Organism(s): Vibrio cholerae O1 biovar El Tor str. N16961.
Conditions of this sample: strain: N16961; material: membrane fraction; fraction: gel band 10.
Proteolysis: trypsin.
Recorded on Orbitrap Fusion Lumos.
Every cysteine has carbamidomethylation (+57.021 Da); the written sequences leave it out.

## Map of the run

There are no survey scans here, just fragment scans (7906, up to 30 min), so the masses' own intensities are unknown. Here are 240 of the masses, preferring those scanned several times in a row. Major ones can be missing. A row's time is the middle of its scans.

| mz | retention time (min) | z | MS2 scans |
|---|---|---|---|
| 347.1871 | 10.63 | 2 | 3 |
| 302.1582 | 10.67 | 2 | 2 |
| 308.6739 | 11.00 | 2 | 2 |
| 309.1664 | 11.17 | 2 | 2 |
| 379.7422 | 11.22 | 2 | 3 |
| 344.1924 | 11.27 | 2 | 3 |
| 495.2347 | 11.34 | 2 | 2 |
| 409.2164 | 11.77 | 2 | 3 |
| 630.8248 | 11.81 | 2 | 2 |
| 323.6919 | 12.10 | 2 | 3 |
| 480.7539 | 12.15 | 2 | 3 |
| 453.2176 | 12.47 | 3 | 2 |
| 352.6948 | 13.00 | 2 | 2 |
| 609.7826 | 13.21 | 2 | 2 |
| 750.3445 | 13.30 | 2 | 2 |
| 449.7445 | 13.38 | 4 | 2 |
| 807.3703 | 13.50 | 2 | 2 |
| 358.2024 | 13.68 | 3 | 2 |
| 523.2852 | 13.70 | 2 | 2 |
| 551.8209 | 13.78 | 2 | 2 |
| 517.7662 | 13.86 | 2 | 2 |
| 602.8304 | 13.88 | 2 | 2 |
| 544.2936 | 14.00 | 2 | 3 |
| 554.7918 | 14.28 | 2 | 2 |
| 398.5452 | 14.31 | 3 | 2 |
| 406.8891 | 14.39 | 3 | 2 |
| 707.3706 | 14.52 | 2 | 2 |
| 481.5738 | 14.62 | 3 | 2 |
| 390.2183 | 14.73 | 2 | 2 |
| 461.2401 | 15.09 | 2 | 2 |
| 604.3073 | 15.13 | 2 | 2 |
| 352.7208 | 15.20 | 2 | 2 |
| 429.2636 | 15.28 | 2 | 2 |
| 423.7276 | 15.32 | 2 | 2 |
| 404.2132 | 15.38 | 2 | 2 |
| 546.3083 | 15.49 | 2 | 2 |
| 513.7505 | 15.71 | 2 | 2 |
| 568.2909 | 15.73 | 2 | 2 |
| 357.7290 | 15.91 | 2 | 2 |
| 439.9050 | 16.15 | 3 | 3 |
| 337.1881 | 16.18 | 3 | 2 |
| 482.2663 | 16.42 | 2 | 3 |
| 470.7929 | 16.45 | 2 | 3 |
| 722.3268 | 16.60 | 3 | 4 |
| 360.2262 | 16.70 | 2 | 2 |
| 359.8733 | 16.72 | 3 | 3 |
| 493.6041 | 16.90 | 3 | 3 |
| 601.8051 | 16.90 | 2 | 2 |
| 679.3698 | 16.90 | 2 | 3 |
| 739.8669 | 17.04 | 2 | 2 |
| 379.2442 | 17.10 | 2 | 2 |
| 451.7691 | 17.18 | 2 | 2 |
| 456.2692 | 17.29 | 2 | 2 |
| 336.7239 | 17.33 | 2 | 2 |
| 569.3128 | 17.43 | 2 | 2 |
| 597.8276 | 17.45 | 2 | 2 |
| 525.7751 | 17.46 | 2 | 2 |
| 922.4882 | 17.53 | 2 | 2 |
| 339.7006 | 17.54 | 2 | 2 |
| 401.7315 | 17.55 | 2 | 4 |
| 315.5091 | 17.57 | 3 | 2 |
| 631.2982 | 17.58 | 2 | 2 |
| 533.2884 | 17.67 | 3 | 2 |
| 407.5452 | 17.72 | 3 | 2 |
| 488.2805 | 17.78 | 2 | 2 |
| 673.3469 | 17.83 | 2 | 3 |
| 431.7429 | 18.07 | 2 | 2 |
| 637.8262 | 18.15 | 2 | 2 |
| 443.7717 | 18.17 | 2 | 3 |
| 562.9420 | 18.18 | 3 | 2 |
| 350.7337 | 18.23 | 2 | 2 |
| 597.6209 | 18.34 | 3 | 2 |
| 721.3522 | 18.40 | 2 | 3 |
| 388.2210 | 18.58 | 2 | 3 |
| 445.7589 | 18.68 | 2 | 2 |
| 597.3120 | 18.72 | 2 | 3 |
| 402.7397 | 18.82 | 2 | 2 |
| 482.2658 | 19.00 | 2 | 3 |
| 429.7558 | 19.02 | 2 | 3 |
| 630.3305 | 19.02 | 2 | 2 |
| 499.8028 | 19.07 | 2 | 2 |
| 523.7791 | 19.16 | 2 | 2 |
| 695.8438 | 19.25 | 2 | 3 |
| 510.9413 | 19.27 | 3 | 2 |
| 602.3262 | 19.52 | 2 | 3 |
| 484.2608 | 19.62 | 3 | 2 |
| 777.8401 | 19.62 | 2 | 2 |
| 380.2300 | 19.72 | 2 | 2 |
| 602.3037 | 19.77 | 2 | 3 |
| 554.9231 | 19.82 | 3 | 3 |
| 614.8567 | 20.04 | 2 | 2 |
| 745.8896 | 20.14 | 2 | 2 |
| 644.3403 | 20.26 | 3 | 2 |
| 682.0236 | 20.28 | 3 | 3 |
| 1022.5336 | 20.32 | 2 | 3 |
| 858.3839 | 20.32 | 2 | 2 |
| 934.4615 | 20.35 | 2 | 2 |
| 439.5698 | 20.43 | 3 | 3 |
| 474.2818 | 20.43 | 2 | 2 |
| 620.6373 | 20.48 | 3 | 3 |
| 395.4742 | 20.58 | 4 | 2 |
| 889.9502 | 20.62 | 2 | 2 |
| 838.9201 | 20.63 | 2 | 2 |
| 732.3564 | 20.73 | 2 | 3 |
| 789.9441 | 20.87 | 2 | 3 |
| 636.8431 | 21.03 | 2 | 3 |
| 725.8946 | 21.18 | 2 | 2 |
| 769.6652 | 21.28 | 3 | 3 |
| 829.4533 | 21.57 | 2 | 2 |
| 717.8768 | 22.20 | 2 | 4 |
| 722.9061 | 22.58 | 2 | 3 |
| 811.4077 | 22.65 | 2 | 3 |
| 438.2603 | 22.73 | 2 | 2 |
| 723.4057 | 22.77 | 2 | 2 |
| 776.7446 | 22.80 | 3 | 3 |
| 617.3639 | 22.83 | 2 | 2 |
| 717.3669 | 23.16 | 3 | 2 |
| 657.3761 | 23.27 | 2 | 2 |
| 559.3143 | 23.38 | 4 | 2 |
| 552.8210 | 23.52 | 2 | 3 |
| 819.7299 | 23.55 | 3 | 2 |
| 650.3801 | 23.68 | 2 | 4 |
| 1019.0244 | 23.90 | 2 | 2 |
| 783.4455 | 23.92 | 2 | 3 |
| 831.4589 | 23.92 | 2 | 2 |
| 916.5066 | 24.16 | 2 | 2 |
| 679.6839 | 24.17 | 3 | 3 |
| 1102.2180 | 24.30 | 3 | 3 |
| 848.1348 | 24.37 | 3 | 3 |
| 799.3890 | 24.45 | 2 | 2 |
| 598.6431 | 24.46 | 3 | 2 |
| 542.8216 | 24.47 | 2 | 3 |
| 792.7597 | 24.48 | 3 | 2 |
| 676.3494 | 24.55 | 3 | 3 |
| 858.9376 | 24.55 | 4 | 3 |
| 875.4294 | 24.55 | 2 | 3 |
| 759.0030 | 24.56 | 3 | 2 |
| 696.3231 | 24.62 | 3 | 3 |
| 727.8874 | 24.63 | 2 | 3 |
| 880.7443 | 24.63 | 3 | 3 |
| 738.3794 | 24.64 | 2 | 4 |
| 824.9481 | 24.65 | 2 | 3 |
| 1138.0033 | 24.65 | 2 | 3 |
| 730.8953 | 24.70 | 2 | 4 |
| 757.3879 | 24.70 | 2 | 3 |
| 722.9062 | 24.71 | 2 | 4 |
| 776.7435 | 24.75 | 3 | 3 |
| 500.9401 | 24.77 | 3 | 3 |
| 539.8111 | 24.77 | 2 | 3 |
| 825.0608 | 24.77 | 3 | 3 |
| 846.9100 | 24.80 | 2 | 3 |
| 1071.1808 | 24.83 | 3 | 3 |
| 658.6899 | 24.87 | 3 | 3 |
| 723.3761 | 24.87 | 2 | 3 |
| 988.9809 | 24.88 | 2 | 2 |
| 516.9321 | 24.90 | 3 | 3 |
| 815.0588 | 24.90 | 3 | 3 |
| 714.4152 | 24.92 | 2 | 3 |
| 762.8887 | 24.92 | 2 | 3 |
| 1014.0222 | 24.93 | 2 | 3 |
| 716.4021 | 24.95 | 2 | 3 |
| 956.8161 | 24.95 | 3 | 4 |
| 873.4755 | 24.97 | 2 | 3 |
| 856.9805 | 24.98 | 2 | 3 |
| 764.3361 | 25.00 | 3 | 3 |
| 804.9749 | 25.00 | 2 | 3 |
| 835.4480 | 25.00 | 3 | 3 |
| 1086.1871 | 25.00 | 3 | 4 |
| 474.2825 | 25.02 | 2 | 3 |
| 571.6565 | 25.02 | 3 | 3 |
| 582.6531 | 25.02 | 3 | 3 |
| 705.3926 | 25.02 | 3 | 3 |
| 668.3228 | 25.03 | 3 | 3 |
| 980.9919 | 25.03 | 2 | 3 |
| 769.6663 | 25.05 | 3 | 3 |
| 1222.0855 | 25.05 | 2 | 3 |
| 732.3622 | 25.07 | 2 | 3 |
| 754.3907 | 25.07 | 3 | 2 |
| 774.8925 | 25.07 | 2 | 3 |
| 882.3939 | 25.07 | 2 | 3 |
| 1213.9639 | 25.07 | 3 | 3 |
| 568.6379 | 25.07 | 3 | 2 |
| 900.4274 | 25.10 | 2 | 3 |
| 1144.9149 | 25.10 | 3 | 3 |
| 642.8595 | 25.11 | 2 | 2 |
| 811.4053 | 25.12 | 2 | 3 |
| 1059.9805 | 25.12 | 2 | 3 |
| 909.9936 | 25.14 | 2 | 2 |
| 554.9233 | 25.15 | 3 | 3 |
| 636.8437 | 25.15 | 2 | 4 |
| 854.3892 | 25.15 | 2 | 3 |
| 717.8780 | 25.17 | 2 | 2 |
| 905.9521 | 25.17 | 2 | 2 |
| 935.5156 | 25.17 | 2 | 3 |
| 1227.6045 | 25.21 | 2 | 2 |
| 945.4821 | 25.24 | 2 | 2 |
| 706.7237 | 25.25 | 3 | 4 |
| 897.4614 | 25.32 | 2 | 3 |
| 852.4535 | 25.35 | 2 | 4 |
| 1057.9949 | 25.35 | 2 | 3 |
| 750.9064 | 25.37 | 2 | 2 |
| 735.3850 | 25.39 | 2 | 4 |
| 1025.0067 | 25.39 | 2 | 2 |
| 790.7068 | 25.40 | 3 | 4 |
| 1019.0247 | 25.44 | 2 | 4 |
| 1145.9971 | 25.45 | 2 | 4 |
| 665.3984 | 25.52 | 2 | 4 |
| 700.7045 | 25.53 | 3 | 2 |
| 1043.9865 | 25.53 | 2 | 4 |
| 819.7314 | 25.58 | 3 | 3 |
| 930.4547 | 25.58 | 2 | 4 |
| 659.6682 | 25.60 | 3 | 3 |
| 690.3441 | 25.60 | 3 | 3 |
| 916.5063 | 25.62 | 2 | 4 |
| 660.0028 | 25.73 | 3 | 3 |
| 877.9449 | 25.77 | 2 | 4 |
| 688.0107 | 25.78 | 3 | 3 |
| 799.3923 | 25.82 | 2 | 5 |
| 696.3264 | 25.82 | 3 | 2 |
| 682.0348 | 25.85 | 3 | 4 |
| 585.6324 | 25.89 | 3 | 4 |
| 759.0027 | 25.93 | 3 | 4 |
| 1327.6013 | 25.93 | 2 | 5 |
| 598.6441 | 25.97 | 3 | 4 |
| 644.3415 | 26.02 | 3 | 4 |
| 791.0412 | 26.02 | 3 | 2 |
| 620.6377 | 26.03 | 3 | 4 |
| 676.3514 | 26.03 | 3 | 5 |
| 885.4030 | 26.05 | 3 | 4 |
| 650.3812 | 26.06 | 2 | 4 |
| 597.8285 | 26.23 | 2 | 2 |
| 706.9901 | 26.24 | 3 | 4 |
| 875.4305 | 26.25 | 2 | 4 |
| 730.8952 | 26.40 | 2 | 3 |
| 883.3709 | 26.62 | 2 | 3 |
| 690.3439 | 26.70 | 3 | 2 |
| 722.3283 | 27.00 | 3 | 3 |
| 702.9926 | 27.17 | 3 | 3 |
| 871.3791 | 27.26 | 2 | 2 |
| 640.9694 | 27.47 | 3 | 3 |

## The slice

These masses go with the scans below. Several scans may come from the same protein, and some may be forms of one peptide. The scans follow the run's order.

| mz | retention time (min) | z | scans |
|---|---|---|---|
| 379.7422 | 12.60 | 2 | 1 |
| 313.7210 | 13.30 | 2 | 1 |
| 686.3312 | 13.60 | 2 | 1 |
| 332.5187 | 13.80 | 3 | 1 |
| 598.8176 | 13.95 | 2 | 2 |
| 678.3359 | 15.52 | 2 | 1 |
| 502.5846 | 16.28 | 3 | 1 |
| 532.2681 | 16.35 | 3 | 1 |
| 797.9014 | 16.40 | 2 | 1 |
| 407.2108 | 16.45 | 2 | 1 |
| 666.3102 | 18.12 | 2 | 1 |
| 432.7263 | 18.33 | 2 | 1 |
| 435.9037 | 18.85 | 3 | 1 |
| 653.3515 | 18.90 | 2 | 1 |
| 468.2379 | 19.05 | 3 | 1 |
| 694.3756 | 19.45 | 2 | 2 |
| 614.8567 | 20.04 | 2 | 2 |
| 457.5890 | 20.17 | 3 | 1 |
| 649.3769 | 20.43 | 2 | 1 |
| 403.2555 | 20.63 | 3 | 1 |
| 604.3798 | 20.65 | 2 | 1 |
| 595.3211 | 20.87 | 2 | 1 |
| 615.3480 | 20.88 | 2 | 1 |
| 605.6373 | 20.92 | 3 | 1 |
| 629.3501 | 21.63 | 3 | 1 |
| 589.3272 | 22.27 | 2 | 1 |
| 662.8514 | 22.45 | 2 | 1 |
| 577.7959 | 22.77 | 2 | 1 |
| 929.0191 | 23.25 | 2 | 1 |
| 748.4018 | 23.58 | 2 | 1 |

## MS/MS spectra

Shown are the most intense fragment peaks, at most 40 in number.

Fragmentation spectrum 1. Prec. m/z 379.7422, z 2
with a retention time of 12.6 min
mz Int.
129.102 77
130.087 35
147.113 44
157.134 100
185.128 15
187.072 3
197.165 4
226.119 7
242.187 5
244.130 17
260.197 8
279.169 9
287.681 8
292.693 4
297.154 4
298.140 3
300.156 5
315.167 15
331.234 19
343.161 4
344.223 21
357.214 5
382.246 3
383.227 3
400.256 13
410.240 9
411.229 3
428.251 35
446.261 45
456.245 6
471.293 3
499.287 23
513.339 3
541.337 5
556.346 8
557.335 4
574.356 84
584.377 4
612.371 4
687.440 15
Matches:
- ALKDAIK - 0.99
Protein: DNA-binding protein HU-alpha (hupA, Q9KV83)
Explained peaks:
a2 157.134
y5 574.356
y1-H2O 129.102
y4 446.261
y1 147.113
b4 428.251
y1-NH3 130.087
b5 499.287
y6^2 344.223
y3 331.234
internal KD 244.130
b2 185.128
y6 687.440
internal KDA 315.167
a4 400.256
y5-NH3^2 279.169
b4-H2O 410.240
y2 260.197
y5-H2O 556.346
y5^2 287.681
internal DAI 300.156
y2-H2O 242.187
internal LKD 357.214
b6 612.371
y5-NH3 557.335
a6 584.377
internal DA 187.072
a5 471.293

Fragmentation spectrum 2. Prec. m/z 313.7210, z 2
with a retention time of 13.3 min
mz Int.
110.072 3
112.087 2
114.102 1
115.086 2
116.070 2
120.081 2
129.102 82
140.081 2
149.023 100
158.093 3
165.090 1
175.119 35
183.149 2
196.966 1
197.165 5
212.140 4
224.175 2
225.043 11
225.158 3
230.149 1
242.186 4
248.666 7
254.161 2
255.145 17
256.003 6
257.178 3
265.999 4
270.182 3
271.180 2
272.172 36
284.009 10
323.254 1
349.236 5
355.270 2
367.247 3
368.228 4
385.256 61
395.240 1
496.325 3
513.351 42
Matches: unidentified

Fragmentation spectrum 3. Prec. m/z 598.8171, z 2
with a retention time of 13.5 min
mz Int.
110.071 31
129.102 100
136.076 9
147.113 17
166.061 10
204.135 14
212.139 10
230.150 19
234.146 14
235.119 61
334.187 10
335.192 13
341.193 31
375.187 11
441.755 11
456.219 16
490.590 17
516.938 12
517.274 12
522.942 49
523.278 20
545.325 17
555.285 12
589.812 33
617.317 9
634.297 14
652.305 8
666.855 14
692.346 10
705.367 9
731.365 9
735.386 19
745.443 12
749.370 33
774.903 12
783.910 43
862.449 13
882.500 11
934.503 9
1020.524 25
Matches:
- EGQHSLPLTSK - 0.99
Protein: Coenzyme A biosynthesis bifunctional protein CoaBC (coaBC, Q9KVD1)
Explained peaks:
y1-H2O 129.102
b7 749.370
precursor-H2O^2 589.812
imm. H 110.071
y1 147.113
y5 545.325
y2 234.146
b6-H2O 634.297
b8 862.449
y3 335.192
y7 745.443
b7^2 375.187
y8^2 441.755
y8 882.500
b6 652.305
Probably co-isolated: TKPHVNVGTIGHVDHGK/3 at m/z 599.32, with y2 204.135, b2 230.150, y3 341.193, y4 456.219, y5 555.285, y6 692.346, y10 1020.524

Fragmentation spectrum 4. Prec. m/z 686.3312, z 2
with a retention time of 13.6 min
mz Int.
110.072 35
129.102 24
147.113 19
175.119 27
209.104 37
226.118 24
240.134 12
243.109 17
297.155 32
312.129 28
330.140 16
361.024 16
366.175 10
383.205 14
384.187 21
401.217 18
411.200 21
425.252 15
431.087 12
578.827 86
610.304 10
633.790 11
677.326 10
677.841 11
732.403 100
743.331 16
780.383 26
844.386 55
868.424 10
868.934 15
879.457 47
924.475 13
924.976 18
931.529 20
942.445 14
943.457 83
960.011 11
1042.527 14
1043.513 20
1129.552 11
Matches:
- AGNSVVTSQM(ox)YAK - 0.99
Protein: Transcriptional regulator, LuxR family (VC_A0952, Q9KKZ8)
Explained peaks:
y8 943.457
y7 844.386
y8-CH4SO 879.457
b4-H2O 312.129
y7-CH4SO 780.383
y1-H2O 129.102
b5-H2O 411.200
y1 147.113
b3 243.109
b4 330.140
y6 743.331
y9 1042.527
y10 1129.552
precursor-H2O^2 677.326

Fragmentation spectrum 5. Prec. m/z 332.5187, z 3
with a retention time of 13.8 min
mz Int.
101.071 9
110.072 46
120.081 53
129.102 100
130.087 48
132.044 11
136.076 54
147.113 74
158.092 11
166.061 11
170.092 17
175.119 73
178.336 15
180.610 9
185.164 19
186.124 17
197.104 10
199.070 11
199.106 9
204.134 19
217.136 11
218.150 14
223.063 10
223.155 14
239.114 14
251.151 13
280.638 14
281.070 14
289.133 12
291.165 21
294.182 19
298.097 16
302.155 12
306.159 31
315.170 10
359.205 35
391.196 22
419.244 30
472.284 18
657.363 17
Matches:
- THLHNVFK - 0.95
Protein: Transcriptional regulator, LuxR family (VC_A0952, Q9KKZ8)
Explained peaks:
y1-H2O 129.102
y1 147.113
imm. F 120.081
y1-NH3 130.087
imm. H 110.072
y2 294.182
b2 239.114
b5^2 302.155

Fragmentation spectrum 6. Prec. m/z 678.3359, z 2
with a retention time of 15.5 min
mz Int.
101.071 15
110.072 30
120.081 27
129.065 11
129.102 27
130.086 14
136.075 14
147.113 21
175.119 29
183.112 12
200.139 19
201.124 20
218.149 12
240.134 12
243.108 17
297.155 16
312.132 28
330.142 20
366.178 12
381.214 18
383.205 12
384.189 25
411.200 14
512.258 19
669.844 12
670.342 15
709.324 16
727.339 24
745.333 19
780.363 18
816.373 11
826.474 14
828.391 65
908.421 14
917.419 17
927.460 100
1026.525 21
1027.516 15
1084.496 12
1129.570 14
Compared with scan 4, the neutral mass is about 15.99 Da lighter. Recurring here: scan 4's b3, b4 and y1. Moved by the same mass: that scan's y6 to 727.339, y7 to 828.391, y8 to 927.460, y9 to 1026.525.
Matches:
- AGNSVVTSQMYAK - 0.99
Protein: Transcriptional regulator, LuxR family (VC_A0952, Q9KKZ8)
Explained peaks:
y8 927.460
y7 828.391
b4-H2O 312.132
y1-H2O 129.102
y6 727.339
y9 1026.525
y1 147.113
b4 330.142
y2-NH3 201.124
y4 512.258
y2-H2O 200.139
y3 381.214
b3 243.108
y6-H2O 709.324
a2 101.071
imm. Y 136.075
b5-H2O 411.200
y1-NH3 130.086
y2 218.149
b2 129.065

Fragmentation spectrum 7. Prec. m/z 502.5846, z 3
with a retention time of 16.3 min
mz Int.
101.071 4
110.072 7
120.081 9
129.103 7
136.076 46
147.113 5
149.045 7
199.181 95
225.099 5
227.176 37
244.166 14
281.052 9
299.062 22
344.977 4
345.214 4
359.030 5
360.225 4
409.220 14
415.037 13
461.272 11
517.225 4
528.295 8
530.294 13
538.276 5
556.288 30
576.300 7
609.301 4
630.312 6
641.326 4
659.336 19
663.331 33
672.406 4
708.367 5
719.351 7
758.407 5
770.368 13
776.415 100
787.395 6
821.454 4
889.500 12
Matches:
- HSLAFYQEGQTPK - 0.99
Protein: Fumarate reductase flavoprotein subunit (VC_2656, Q9KNS5)
Explained peaks:
imm. Y 136.076
b5 556.288
y6 659.336
y2 244.166
b4 409.220
y5 530.294
y7-NH3 770.368
imm. F 120.081
a5 528.295
b6 719.351
imm. H 110.072
y1-H2O 129.103
y7 787.395
y1 147.113
b5-H2O 538.276
b2 225.099
y3 345.214
y11^2 641.326
imm. Q 101.071
Probably co-isolated: IILSDTNVK/2 at m/z 501.80, with b2 227.176, y3 360.225, y4 461.272, y5 576.300, y6 663.331, y7 776.415, y8 889.500

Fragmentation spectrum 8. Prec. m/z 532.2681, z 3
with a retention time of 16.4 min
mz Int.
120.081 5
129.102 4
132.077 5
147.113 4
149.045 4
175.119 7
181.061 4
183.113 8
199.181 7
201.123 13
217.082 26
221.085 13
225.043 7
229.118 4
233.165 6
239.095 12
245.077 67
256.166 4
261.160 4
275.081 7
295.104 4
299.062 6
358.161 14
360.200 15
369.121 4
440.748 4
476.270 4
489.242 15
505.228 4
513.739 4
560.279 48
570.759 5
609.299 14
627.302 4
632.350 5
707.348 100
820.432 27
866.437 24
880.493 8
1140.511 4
Matches:
- EVIINCPQDIEHK - 0.90
Protein: Transcriptional regulator, LuxR family (VC_A0952, Q9KKZ8)
Explained peaks:
y7 866.437
a2 201.123
y9^2 570.759
y9 1140.511
y8^2 513.739
y8-NH3^2 505.228
b2 229.118
y1 147.113
y1-H2O 129.102
y10^2 627.302
Probably co-isolated: DEIFAEGQR/2 at m/z 532.75, with y1 175.119, b2 245.077, b3 358.161, y3 360.200, y4 489.242, y5 560.279, y6 707.348, y7 820.432

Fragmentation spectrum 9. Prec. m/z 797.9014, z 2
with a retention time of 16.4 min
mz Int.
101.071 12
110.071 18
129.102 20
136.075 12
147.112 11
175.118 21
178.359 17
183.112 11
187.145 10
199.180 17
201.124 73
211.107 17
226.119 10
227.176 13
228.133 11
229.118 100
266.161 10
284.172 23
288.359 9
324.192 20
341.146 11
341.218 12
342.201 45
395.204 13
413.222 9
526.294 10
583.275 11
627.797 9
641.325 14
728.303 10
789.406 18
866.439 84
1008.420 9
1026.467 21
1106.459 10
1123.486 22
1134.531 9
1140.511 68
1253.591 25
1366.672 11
Same neutral mass as scan 8, at another charge and at about the same time. The peaks in common include scan 8's b2, y1, y7 and y9.
Matches:
- EVIINCPQDIEHK - 0.99
Protein: Transcriptional regulator, LuxR family (VC_A0952, Q9KKZ8)
Explained peaks:
b2 229.118
y7 866.439
a2 201.124
y9 1140.511
b3 342.201
y10 1253.591
y2 284.172
y9-NH3 1123.486
y8 1026.467
b3-H2O 324.192
y1-H2O 129.102
imm. H 110.071
internal II-CO 199.180
b2-H2O 211.107
y5 641.325
internal II 227.176
y3-H2O 395.204
internal IIN 341.218
imm. Q 101.071
internal PQDIE 583.275
y1 147.112
internal PQD 341.146
y11 1366.672
internal IN 228.133
y2-H2O 266.161
y4 526.294
internal PQ 226.119

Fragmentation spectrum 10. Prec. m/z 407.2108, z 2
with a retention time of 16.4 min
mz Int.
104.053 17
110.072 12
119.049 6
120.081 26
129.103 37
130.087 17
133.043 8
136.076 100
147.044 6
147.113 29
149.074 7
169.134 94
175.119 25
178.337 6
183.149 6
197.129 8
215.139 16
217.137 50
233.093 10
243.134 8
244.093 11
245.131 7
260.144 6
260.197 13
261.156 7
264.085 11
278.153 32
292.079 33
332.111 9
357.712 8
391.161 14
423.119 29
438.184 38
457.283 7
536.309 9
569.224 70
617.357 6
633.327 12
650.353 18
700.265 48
Matches: no peptide assigned

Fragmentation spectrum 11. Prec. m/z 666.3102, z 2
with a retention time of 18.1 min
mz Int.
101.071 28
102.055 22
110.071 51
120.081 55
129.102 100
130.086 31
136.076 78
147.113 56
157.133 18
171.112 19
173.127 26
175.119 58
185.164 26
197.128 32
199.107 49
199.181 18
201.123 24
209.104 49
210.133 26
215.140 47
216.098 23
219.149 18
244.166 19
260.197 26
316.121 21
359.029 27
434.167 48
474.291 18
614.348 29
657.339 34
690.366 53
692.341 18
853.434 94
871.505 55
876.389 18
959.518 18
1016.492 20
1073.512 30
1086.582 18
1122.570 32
Matches:
- SGNGYYSEDVLK - 0.99
Protein: Acetyltransferase RfbO, CysE/LacA/LpxA/NodL family (VC_0252, H9L4Q4)
Explained peaks:
y1-H2O 129.102
y7 853.434
imm. Y 136.076
y1 147.113
y6 690.366
y1-NH3 130.086
y9 1073.512
y2 260.197
imm. E 102.055
b4 316.121
y8 1016.492
y4 474.291

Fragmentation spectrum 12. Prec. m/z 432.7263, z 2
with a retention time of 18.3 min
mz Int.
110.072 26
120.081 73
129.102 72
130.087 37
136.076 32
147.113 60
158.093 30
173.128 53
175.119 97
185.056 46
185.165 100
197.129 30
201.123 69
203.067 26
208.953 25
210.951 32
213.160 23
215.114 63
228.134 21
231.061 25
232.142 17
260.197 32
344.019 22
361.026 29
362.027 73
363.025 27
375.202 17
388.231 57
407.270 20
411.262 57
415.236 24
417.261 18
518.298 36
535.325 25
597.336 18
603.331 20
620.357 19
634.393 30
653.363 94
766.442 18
Matches:
- DDVQFLK - 0.99
Protein: Fumarate reductase flavoprotein subunit (VC_2656, Q9KNS5)
Explained peaks:
imm. F 120.081
y1-H2O 129.102
y1 147.113
y1-NH3 130.087
y4-NH3 518.298
y2 260.197
y5 634.393
a2 203.067
y4 535.325
b2 231.061
y3 407.270
internal VQF 375.202

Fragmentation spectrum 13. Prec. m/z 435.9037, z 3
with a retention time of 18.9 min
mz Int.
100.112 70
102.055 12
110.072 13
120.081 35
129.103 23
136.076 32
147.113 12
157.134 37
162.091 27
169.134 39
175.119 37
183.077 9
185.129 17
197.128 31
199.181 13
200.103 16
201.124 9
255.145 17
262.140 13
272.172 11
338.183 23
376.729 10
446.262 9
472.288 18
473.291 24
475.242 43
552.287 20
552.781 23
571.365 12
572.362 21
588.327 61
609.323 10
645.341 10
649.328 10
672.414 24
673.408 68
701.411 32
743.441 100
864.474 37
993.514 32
Matches:
- LAQEYILHYR - 0.99
Protein: Transcriptional regulator, LuxR family (VC_A0952, Q9KKZ8)
Explained peaks:
y4 588.327
y3 475.242
y1 175.119
y6 864.474
a2 157.134
y5 701.411
imm. Y 136.076
y7 993.514
y2 338.183
y8-NH3^2 552.781
y8-H2O^2 552.287
b2 185.129
imm. H 110.072
imm. E 102.055

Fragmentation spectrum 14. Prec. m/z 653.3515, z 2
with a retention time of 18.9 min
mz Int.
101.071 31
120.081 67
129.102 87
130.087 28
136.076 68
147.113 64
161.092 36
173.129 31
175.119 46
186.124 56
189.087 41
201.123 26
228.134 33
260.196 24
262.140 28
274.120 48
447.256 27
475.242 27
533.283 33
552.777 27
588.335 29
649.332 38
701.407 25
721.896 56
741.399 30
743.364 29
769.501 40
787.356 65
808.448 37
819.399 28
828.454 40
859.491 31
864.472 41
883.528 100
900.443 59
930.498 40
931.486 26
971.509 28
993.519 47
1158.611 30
The same neutral mass as scan 13, at another charge and at about the same time. Shared peaks include scan 13's y1, y3, y4, y5, y6 and y7.
Matches:
- LAQEYILHYR - 0.99
Protein: Transcriptional regulator, LuxR family (VC_A0952, Q9KKZ8)
Explained peaks:
imm. Y 136.076
y7 993.519
y1 175.119
y6 864.472
imm. Q 101.071
y4 588.335
y8-NH3^2 552.777
y3 475.242
y5 701.407

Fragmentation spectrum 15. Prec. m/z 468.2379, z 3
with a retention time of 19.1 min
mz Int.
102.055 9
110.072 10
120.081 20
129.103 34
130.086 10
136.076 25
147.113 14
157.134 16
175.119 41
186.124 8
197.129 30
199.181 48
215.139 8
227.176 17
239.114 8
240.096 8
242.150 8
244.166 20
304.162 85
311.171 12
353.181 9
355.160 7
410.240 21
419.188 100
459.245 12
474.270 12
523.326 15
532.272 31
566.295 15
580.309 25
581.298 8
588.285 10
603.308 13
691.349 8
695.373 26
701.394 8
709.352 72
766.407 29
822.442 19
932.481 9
Matches: no confident match

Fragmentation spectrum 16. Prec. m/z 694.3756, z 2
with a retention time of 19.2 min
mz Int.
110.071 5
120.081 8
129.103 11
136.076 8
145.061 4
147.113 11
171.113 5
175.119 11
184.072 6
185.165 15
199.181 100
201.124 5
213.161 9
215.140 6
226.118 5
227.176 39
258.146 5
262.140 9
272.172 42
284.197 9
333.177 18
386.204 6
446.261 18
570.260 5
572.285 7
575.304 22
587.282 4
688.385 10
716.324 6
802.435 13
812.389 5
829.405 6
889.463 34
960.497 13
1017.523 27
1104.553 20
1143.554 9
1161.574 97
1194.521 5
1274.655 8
Matches:
- LLGSGASNIEIADK - 0.99
Protein: Transcriptional regulator, LuxR family (VC_A0952, Q9KKZ8)
Explained peaks:
a2 199.181
y12 1161.574
b2 227.176
y8 889.463
y10 1017.523
y5 575.304
y11 1104.553
y3 333.177
y4 446.261
y9 960.497
y7 802.435
y1-H2O 129.103
y1 147.113
y6 688.385
b3 284.197
y2 262.140
y13 1274.655
y12-H2O^2 572.285
internal ASNI 386.204
internal LG 171.113
internal LGS 258.146
internal GS 145.061

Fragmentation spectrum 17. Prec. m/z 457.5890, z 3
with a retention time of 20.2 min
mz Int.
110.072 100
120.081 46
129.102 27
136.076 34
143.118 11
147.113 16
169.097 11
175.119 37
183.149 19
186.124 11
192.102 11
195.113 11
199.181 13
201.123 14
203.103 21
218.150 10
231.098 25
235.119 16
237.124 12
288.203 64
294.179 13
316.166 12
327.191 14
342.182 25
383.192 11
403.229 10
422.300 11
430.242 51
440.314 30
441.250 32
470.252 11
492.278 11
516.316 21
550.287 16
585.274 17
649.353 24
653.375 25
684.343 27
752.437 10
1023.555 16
Matches:
- HPLGDVVHLDLR - 0.99
Protein: Fumarate reductase flavoprotein subunit (VC_2656, Q9KNS5)
Explained peaks:
imm. H 110.072
y2 288.203
y1 175.119
y5 653.375
y4 516.316
y9 1023.555
b2 235.119
y5^2 327.191
internal PLGD 383.192
y3 403.229
y6 752.437

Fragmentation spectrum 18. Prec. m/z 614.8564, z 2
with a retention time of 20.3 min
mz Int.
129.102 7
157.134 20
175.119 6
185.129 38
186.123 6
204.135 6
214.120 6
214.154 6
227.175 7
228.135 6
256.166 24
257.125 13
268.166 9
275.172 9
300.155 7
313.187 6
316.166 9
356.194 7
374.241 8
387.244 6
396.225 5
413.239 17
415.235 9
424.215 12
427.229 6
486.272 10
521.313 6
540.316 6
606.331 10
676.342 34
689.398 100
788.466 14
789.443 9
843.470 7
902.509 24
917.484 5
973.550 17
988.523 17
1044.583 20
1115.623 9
Matches:
- IAAANVPAFVAGK - 0.99
Protein: DNA-binding protein HU-alpha (hupA, Q9KV83)
Explained peaks:
y7 689.398
b2 185.129
b3 256.166
y9 902.509
y11 1044.583
a2 157.134
y10 973.550
y8 788.466
internal AAN 257.125
b5-NH3 424.215
internal PAFVA 486.272
y3 275.172
internal PAF 316.166
y12 1115.623
internal VPAF 415.235
internal VPA 268.166
y4 374.241
y1-H2O 129.102
internal AANV 356.194
internal VAG 228.135
y2-H2O 186.123
internal NV 214.120
y5 521.313
y2 204.135
b6 540.316

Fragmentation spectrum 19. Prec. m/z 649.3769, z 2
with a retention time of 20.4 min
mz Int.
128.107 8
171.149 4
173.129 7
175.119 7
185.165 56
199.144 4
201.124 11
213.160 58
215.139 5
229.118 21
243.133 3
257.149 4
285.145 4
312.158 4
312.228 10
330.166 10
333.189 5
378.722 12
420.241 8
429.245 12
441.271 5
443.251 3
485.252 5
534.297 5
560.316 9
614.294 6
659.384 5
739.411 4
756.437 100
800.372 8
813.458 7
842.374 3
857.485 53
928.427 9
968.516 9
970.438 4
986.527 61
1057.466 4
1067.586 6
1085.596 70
Matches:
- LVVETPVNLSAR - 0.99
Protein: Chaperone protein DnaJ (dnaJ, O34242)
Explained peaks:
y7 756.437
y10 1085.596
y9 986.527
b2 213.160
a2 185.165
y8 857.485
internal VE 229.118
y8^2 429.245
y7^2 378.722
internal LS 201.124
internal VET 330.166
b3 312.228
y9-H2O 968.516
y5 560.316
y8-H2O^2 420.241
internal LS-CO 173.129
y1 175.119
y10-H2O 1067.586
y10-H2O^2 534.297
y6 659.384
y9-NH3^2 485.252
y3 333.189
b4 441.271
internal VET-H2O 312.158
internal VV-CO 171.149
internal VV 199.144
y7-NH3 739.411

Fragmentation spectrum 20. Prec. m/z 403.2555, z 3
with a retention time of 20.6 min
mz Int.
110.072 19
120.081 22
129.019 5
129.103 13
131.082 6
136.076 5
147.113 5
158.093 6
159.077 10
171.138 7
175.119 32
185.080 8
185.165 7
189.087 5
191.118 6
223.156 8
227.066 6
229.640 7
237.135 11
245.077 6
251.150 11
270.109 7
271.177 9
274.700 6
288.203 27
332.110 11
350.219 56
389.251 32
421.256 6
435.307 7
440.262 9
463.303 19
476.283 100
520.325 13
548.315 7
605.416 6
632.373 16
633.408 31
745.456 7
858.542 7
Matches:
- IVHLLGVSTLR - 0.99
Protein: Lipopolysaccharide/O-antigen transport protein (VC_0246, Q9KVA3)
Explained peaks:
y4 476.283
b3 350.219
y1 175.119
y3 389.251
b6 633.408
y2 288.203
b4 463.303
imm. H 110.072
y6 632.373
internal HL 251.150
internal VH 237.135
y2-NH3 271.177
internal HL-CO 223.156
a4 435.307
a2 185.165
y8 858.542
y4-H2O^2 229.640
y7 745.456
y1-NH3 158.093
a6 605.416
internal HLLG 421.256
internal ST 189.087

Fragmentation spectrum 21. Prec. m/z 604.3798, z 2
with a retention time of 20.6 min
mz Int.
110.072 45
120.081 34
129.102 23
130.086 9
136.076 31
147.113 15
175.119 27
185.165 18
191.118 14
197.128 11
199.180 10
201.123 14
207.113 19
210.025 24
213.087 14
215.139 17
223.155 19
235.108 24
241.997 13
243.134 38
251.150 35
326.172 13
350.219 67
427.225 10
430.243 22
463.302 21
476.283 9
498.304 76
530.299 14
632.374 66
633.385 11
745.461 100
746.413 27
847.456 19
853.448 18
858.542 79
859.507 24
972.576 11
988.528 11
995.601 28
Same neutral mass as scan 20, in a different charge state and at about the same time. Shared peaks include scan 20's b3, b4, y1, y4, y6, y7 and y8.
Matches:
- IVHLLGVSTLR - 0.99
Protein: Lipopolysaccharide/O-antigen transport protein (VC_0246, Q9KVA3)
Explained peaks:
y7 745.461
y8 858.542
y9^2 498.304
b3 350.219
y6 632.374
imm. H 110.072
internal HL 251.150
y9 995.601
y1 175.119
b4 463.302
internal HL-CO 223.155
a2 185.165
internal TL 215.139
internal TL-H2O 197.128
y4 476.283

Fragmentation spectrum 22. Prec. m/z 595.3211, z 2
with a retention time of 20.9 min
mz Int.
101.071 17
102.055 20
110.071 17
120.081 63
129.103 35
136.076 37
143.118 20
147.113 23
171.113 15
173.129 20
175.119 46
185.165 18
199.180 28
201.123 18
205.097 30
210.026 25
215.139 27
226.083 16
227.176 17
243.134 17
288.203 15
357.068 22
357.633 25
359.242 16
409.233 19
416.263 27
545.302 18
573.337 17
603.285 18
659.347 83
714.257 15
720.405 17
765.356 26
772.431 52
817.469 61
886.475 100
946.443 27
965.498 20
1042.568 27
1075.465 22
Matches:
- FGVNLNEGALR - 0.99
Protein: Thiol peroxidase (tpx, P0C6P9)
Explained peaks:
y8 886.475
y6 659.347
imm. F 120.081
y7 772.431
y1 175.119
b2 205.097
y4 416.263
y10 1042.568
imm. E 102.055
y5 545.302
y3 359.242
y2 288.203

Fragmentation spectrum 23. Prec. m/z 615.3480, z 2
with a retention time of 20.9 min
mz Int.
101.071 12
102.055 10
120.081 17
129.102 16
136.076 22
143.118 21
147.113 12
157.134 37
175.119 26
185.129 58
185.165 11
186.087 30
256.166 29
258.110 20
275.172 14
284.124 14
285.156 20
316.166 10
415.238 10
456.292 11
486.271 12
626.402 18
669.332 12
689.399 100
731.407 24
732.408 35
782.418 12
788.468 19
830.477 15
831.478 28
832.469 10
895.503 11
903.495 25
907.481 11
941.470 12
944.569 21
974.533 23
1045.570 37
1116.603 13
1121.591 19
Against scan 18, the neutral mass is about 0.98 Da heavier. Recurring here: that scan's b2, b3, y3, y7 and y8. Moved by the same mass: scan 18's y9 to 903.495, y10 to 974.533, y11 to 1045.570, y12 to 1116.603.
Matches:
- IAAAN(deam)VPAFVAGK - 0.99
Protein: DNA-binding protein HU-alpha (hupA, Q9KV83)
Explained peaks:
y7 689.399
b2 185.129
y11 1045.570
a2 157.134
b3 256.166
y9 903.495
y10 974.533
internal AAN(deam) 258.110
y8 788.468
imm. F 120.081
y1-H2O 129.102
y3 275.172
y12 1116.603
internal PAFVA 486.271
y1 147.113
internal VPAF 415.238
internal PAF 316.166

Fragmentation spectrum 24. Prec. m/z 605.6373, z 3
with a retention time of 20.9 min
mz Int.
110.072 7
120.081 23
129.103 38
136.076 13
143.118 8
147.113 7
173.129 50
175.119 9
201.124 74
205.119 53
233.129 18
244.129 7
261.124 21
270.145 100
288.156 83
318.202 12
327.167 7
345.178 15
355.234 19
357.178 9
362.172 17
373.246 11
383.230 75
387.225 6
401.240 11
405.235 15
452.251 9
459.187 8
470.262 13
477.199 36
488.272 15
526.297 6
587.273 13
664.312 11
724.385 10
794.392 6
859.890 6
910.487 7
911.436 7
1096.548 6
Matches:
- GLFAVGECASVGLHGANR - 0.60
Protein: Fumarate reductase flavoprotein subunit (VC_2656, Q9KNS5), if the peptide is right
Explained peaks:
imm. F 120.081
y13^2 664.312
y7 724.385
y1 175.119
a2 143.118
imm. H 110.072
y9 910.487

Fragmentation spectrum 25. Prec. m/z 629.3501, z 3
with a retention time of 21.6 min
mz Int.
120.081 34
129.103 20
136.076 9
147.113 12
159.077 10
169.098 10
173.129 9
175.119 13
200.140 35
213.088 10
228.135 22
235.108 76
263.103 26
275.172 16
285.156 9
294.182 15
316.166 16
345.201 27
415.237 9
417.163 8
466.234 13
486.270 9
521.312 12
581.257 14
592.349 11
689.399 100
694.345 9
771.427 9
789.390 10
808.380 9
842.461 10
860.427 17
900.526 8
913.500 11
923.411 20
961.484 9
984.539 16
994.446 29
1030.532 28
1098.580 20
Relative to scan 18, the neutral mass is about 657.33 Da heavier. Shared peaks include that scan's y3, y5 and y7. Shifted by that mass: that scan's b2 to 842.461 (b8 here), b3 to 913.500 (b9 here).
Matches:
- TGEEIKIAAANVPAFVAGK - 0.99
Protein: DNA-binding protein HU-alpha (hupA, Q9KV83)
Explained peaks:
y7 689.399
imm. F 120.081
y7^2 345.201
internal VAG 228.135
y1-H2O 129.103
b11 1098.580
y3 275.172
b10 984.539
internal PAF 316.166
y5 521.312
y1 147.113
y6 592.349
b9 913.500
b8 842.461
b2 159.077
internal PAFVA 486.270
internal ANV 285.156
internal VPAF 415.237
b7 771.427
b4 417.163
Probably co-isolated: DFADNLDGDFK/2 at m/z 628.78, with b2 263.103, y2 294.182, y4 466.234, y5 581.257, y6 694.345, y7 808.380, y8 923.411, y9 994.446

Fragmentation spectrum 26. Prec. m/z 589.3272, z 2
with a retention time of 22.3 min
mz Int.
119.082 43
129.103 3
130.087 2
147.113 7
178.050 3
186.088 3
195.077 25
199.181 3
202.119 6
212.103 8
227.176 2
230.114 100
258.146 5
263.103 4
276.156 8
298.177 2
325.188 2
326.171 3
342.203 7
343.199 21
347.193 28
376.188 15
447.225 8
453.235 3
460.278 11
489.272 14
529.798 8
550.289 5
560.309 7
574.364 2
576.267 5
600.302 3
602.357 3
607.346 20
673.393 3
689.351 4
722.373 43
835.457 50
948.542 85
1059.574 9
Matches:
- TQLIDFIAEK - 0.99
Protein: DNA-binding protein HU-alpha (hupA, Q9KV83)
Explained peaks:
b2 230.114
y8 948.542
y7 835.457
y6 722.373
y3 347.193
b3 343.199
y5 607.346
internal IDF 376.188
internal LIDF 489.272
y4 460.278
y9-NH3 1059.574
y9-H2O^2 529.798
internal DFIA 447.225
b2-H2O 212.103
y2 276.156
y1 147.113
internal LID 342.203
a2 202.119
y2-H2O 258.146
internal DF 263.103
internal LI-CO 199.181
y1-H2O 129.103
b3-NH3 326.171
y1-NH3 130.087
b3-H2O 325.188
internal LI 227.176

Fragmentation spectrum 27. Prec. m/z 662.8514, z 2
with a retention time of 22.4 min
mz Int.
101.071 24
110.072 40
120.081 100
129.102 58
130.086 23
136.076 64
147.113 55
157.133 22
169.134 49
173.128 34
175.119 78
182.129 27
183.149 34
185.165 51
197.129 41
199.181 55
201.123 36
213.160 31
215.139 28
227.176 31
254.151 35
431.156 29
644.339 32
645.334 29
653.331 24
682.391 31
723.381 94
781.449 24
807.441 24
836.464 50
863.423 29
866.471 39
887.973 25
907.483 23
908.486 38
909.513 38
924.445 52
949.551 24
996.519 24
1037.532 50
Matches:
- SIQMLVIDYSR - 0.90
Protein: Transcriptional regulator, LuxR family (VC_A0952, Q9KKZ8)
Explained peaks:
y1 175.119
imm. Y 136.076
b2 201.123
a2 173.128
imm. Q 101.071
y8 996.519
y5 653.331

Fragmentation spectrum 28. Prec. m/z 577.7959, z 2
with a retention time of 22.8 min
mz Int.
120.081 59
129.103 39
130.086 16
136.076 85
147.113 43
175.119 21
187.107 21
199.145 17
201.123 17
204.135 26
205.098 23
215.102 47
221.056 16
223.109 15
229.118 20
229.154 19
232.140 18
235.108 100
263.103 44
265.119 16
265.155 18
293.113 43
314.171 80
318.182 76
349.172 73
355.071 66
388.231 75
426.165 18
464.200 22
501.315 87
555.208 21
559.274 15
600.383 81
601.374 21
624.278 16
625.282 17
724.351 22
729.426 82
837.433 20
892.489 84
Matches:
- DFYEVLGVGR - 0.99
Protein: Chaperone protein DnaJ (dnaJ, O34242)
Explained peaks:
a2 235.108
y5 501.315
imm. Y 136.076
y8 892.489
y7 729.426
y6 600.383
y4 388.231
imm. F 120.081
b2 263.103
internal YE 293.113
y1 175.119
b4 555.208
internal EV 229.118
y2 232.140
b3 426.165
internal EV-CO 201.123
internal YE-CO 265.119

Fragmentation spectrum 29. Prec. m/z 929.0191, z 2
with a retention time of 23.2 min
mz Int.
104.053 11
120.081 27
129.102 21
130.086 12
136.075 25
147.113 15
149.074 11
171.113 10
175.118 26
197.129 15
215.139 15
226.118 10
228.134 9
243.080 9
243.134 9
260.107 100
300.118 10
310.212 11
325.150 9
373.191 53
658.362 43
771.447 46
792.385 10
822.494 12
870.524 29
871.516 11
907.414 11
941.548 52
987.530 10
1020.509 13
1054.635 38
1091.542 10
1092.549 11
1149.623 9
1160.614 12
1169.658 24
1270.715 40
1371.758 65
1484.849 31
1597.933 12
Matches:
- MQILTTDIAVIGAGGAGLR - 0.99
Protein: Fumarate reductase flavoprotein subunit (VC_2656, Q9KNS5)
Explained peaks:
b2 260.107
y15 1371.758
b3 373.191
y11 941.548
y9 771.447
y8 658.362
y14 1270.715
y12 1054.635
y16 1484.849
y10 870.524
y1 175.118
y13 1169.658
internal LT 215.139
internal LT-H2O 197.129
y17 1597.933
imm. M 104.053
internal AV 171.113
b9 987.530
b2-NH3 243.080

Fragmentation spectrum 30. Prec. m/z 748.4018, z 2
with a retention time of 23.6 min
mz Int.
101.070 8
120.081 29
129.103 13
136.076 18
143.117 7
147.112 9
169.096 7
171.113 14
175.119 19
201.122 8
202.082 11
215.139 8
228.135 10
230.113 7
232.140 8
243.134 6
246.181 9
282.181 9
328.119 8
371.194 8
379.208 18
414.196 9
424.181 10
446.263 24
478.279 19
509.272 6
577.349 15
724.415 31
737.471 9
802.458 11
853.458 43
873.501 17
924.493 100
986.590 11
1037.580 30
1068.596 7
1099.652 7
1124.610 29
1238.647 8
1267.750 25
Matches:
- LGSNSLAEFVVFGR - 0.99
Protein: Fumarate reductase flavoprotein subunit (VC_2656, Q9KNS5)
Explained peaks:
y8 924.493
y7 853.458
y6 724.415
y9 1037.580
y10 1124.610
imm. F 120.081
y1 175.119
y4 478.279
y3 379.208
y5 577.349
b2 171.113
internal SN 202.082
y2 232.140
internal SL 201.122
y11 1238.647
a2 143.117

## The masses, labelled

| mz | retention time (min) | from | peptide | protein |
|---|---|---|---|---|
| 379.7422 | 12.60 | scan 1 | ALKDAIK | hupA |
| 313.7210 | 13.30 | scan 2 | unknown | - |
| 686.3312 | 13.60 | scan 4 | AGNSVVTSQM(ox)YAK | Transcriptional regulator, LuxR family (Q9KKZ8) |
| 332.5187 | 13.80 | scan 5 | THLHNVFK | Transcriptional regulator, LuxR family (Q9KKZ8) |
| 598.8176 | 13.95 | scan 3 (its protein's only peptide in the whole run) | EGQHSLPLTSK | coaBC (rests on one peptide) |
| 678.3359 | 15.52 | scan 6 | AGNSVVTSQMYAK | Transcriptional regulator, LuxR family (Q9KKZ8) |
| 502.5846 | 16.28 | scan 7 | HSLAFYQEGQTPK | Fumarate reductase flavoprotein subunit (Q9KNS5) |
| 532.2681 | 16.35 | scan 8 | EVIINCPQDIEHK | Transcriptional regulator, LuxR family (Q9KKZ8) |
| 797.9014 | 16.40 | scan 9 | EVIINCPQDIEHK | Transcriptional regulator, LuxR family (Q9KKZ8) |
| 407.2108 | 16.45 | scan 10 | unknown | - |
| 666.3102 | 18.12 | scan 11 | SGNGYYSEDVLK | Acetyltransferase RfbO, CysE/LacA/LpxA/NodL family (H9L4Q4) |
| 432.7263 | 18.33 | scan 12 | DDVQFLK | Fumarate reductase flavoprotein subunit (Q9KNS5) |
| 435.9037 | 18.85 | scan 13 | LAQEYILHYR | Transcriptional regulator, LuxR family (Q9KKZ8) |
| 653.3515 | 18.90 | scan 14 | LAQEYILHYR | Transcriptional regulator, LuxR family (Q9KKZ8) |
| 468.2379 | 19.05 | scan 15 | unknown | - |
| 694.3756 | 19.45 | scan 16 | LLGSGASNIEIADK | Transcriptional regulator, LuxR family (Q9KKZ8) |
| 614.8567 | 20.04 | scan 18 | IAAANVPAFVAGK | hupA |
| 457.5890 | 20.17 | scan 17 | HPLGDVVHLDLR | Fumarate reductase flavoprotein subunit (Q9KNS5) |
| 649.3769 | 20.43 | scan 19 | LVVETPVNLSAR | dnaJ |
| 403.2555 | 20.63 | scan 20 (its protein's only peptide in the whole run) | IVHLLGVSTLR | Lipopolysaccharide/O-antigen transport protein (Q9KVA3) (rests on one peptide) |
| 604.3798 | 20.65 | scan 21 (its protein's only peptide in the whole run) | IVHLLGVSTLR | Lipopolysaccharide/O-antigen transport protein (Q9KVA3) (rests on one peptide) |
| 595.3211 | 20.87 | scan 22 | FGVNLNEGALR | tpx |
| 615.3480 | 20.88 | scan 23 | IAAAN(deam)VPAFVAGK | hupA |
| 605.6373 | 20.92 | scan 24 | GLFAVGECASVGLHGANR (uncertain) | Fumarate reductase flavoprotein subunit (Q9KNS5), if the peptide is right |
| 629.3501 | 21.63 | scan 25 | TGEEIKIAAANVPAFVAGK | hupA |
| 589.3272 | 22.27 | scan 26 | TQLIDFIAEK | hupA |
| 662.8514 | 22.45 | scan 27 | SIQMLVIDYSR | Transcriptional regulator, LuxR family (Q9KKZ8) |
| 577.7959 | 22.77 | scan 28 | DFYEVLGVGR | dnaJ |
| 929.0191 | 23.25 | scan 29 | MQILTTDIAVIGAGGAGLR | Fumarate reductase flavoprotein subunit (Q9KNS5) |
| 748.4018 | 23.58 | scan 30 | LGSNSLAEFVVFGR | Fumarate reductase flavoprotein subunit (Q9KNS5) |

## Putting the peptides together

- Scans 1, 18, 23, 25 and 26: 4 peptides of DNA-binding protein HU-alpha (hupA, Q9KV83). These scans cover residues 4-13 and 65-90 of its 90 residues.
- Scans 4, 5, 6, 8, 9, 13, 14, 16 and 27: 6 peptides of Transcriptional regulator, LuxR family (VC_A0952, Q9KKZ8). These scans cover residues 53-63, 85-97, 136-158, 169-182 and 192-199 of its 224 residues.
- Scans 7, 12, 17, 29 and 30: 5 peptides of Fumarate reductase flavoprotein subunit (VC_2656, Q9KNS5). These scans cover residues 1-19, 307-318, 392-405 and 544-563 of its 602 residues. Scan 24 may belong here too.
- Scans 19 and 28: 2 peptides of Chaperone protein DnaJ (dnaJ, O34242). These scans cover residues 5-14 and 330-341 of its 381 residues.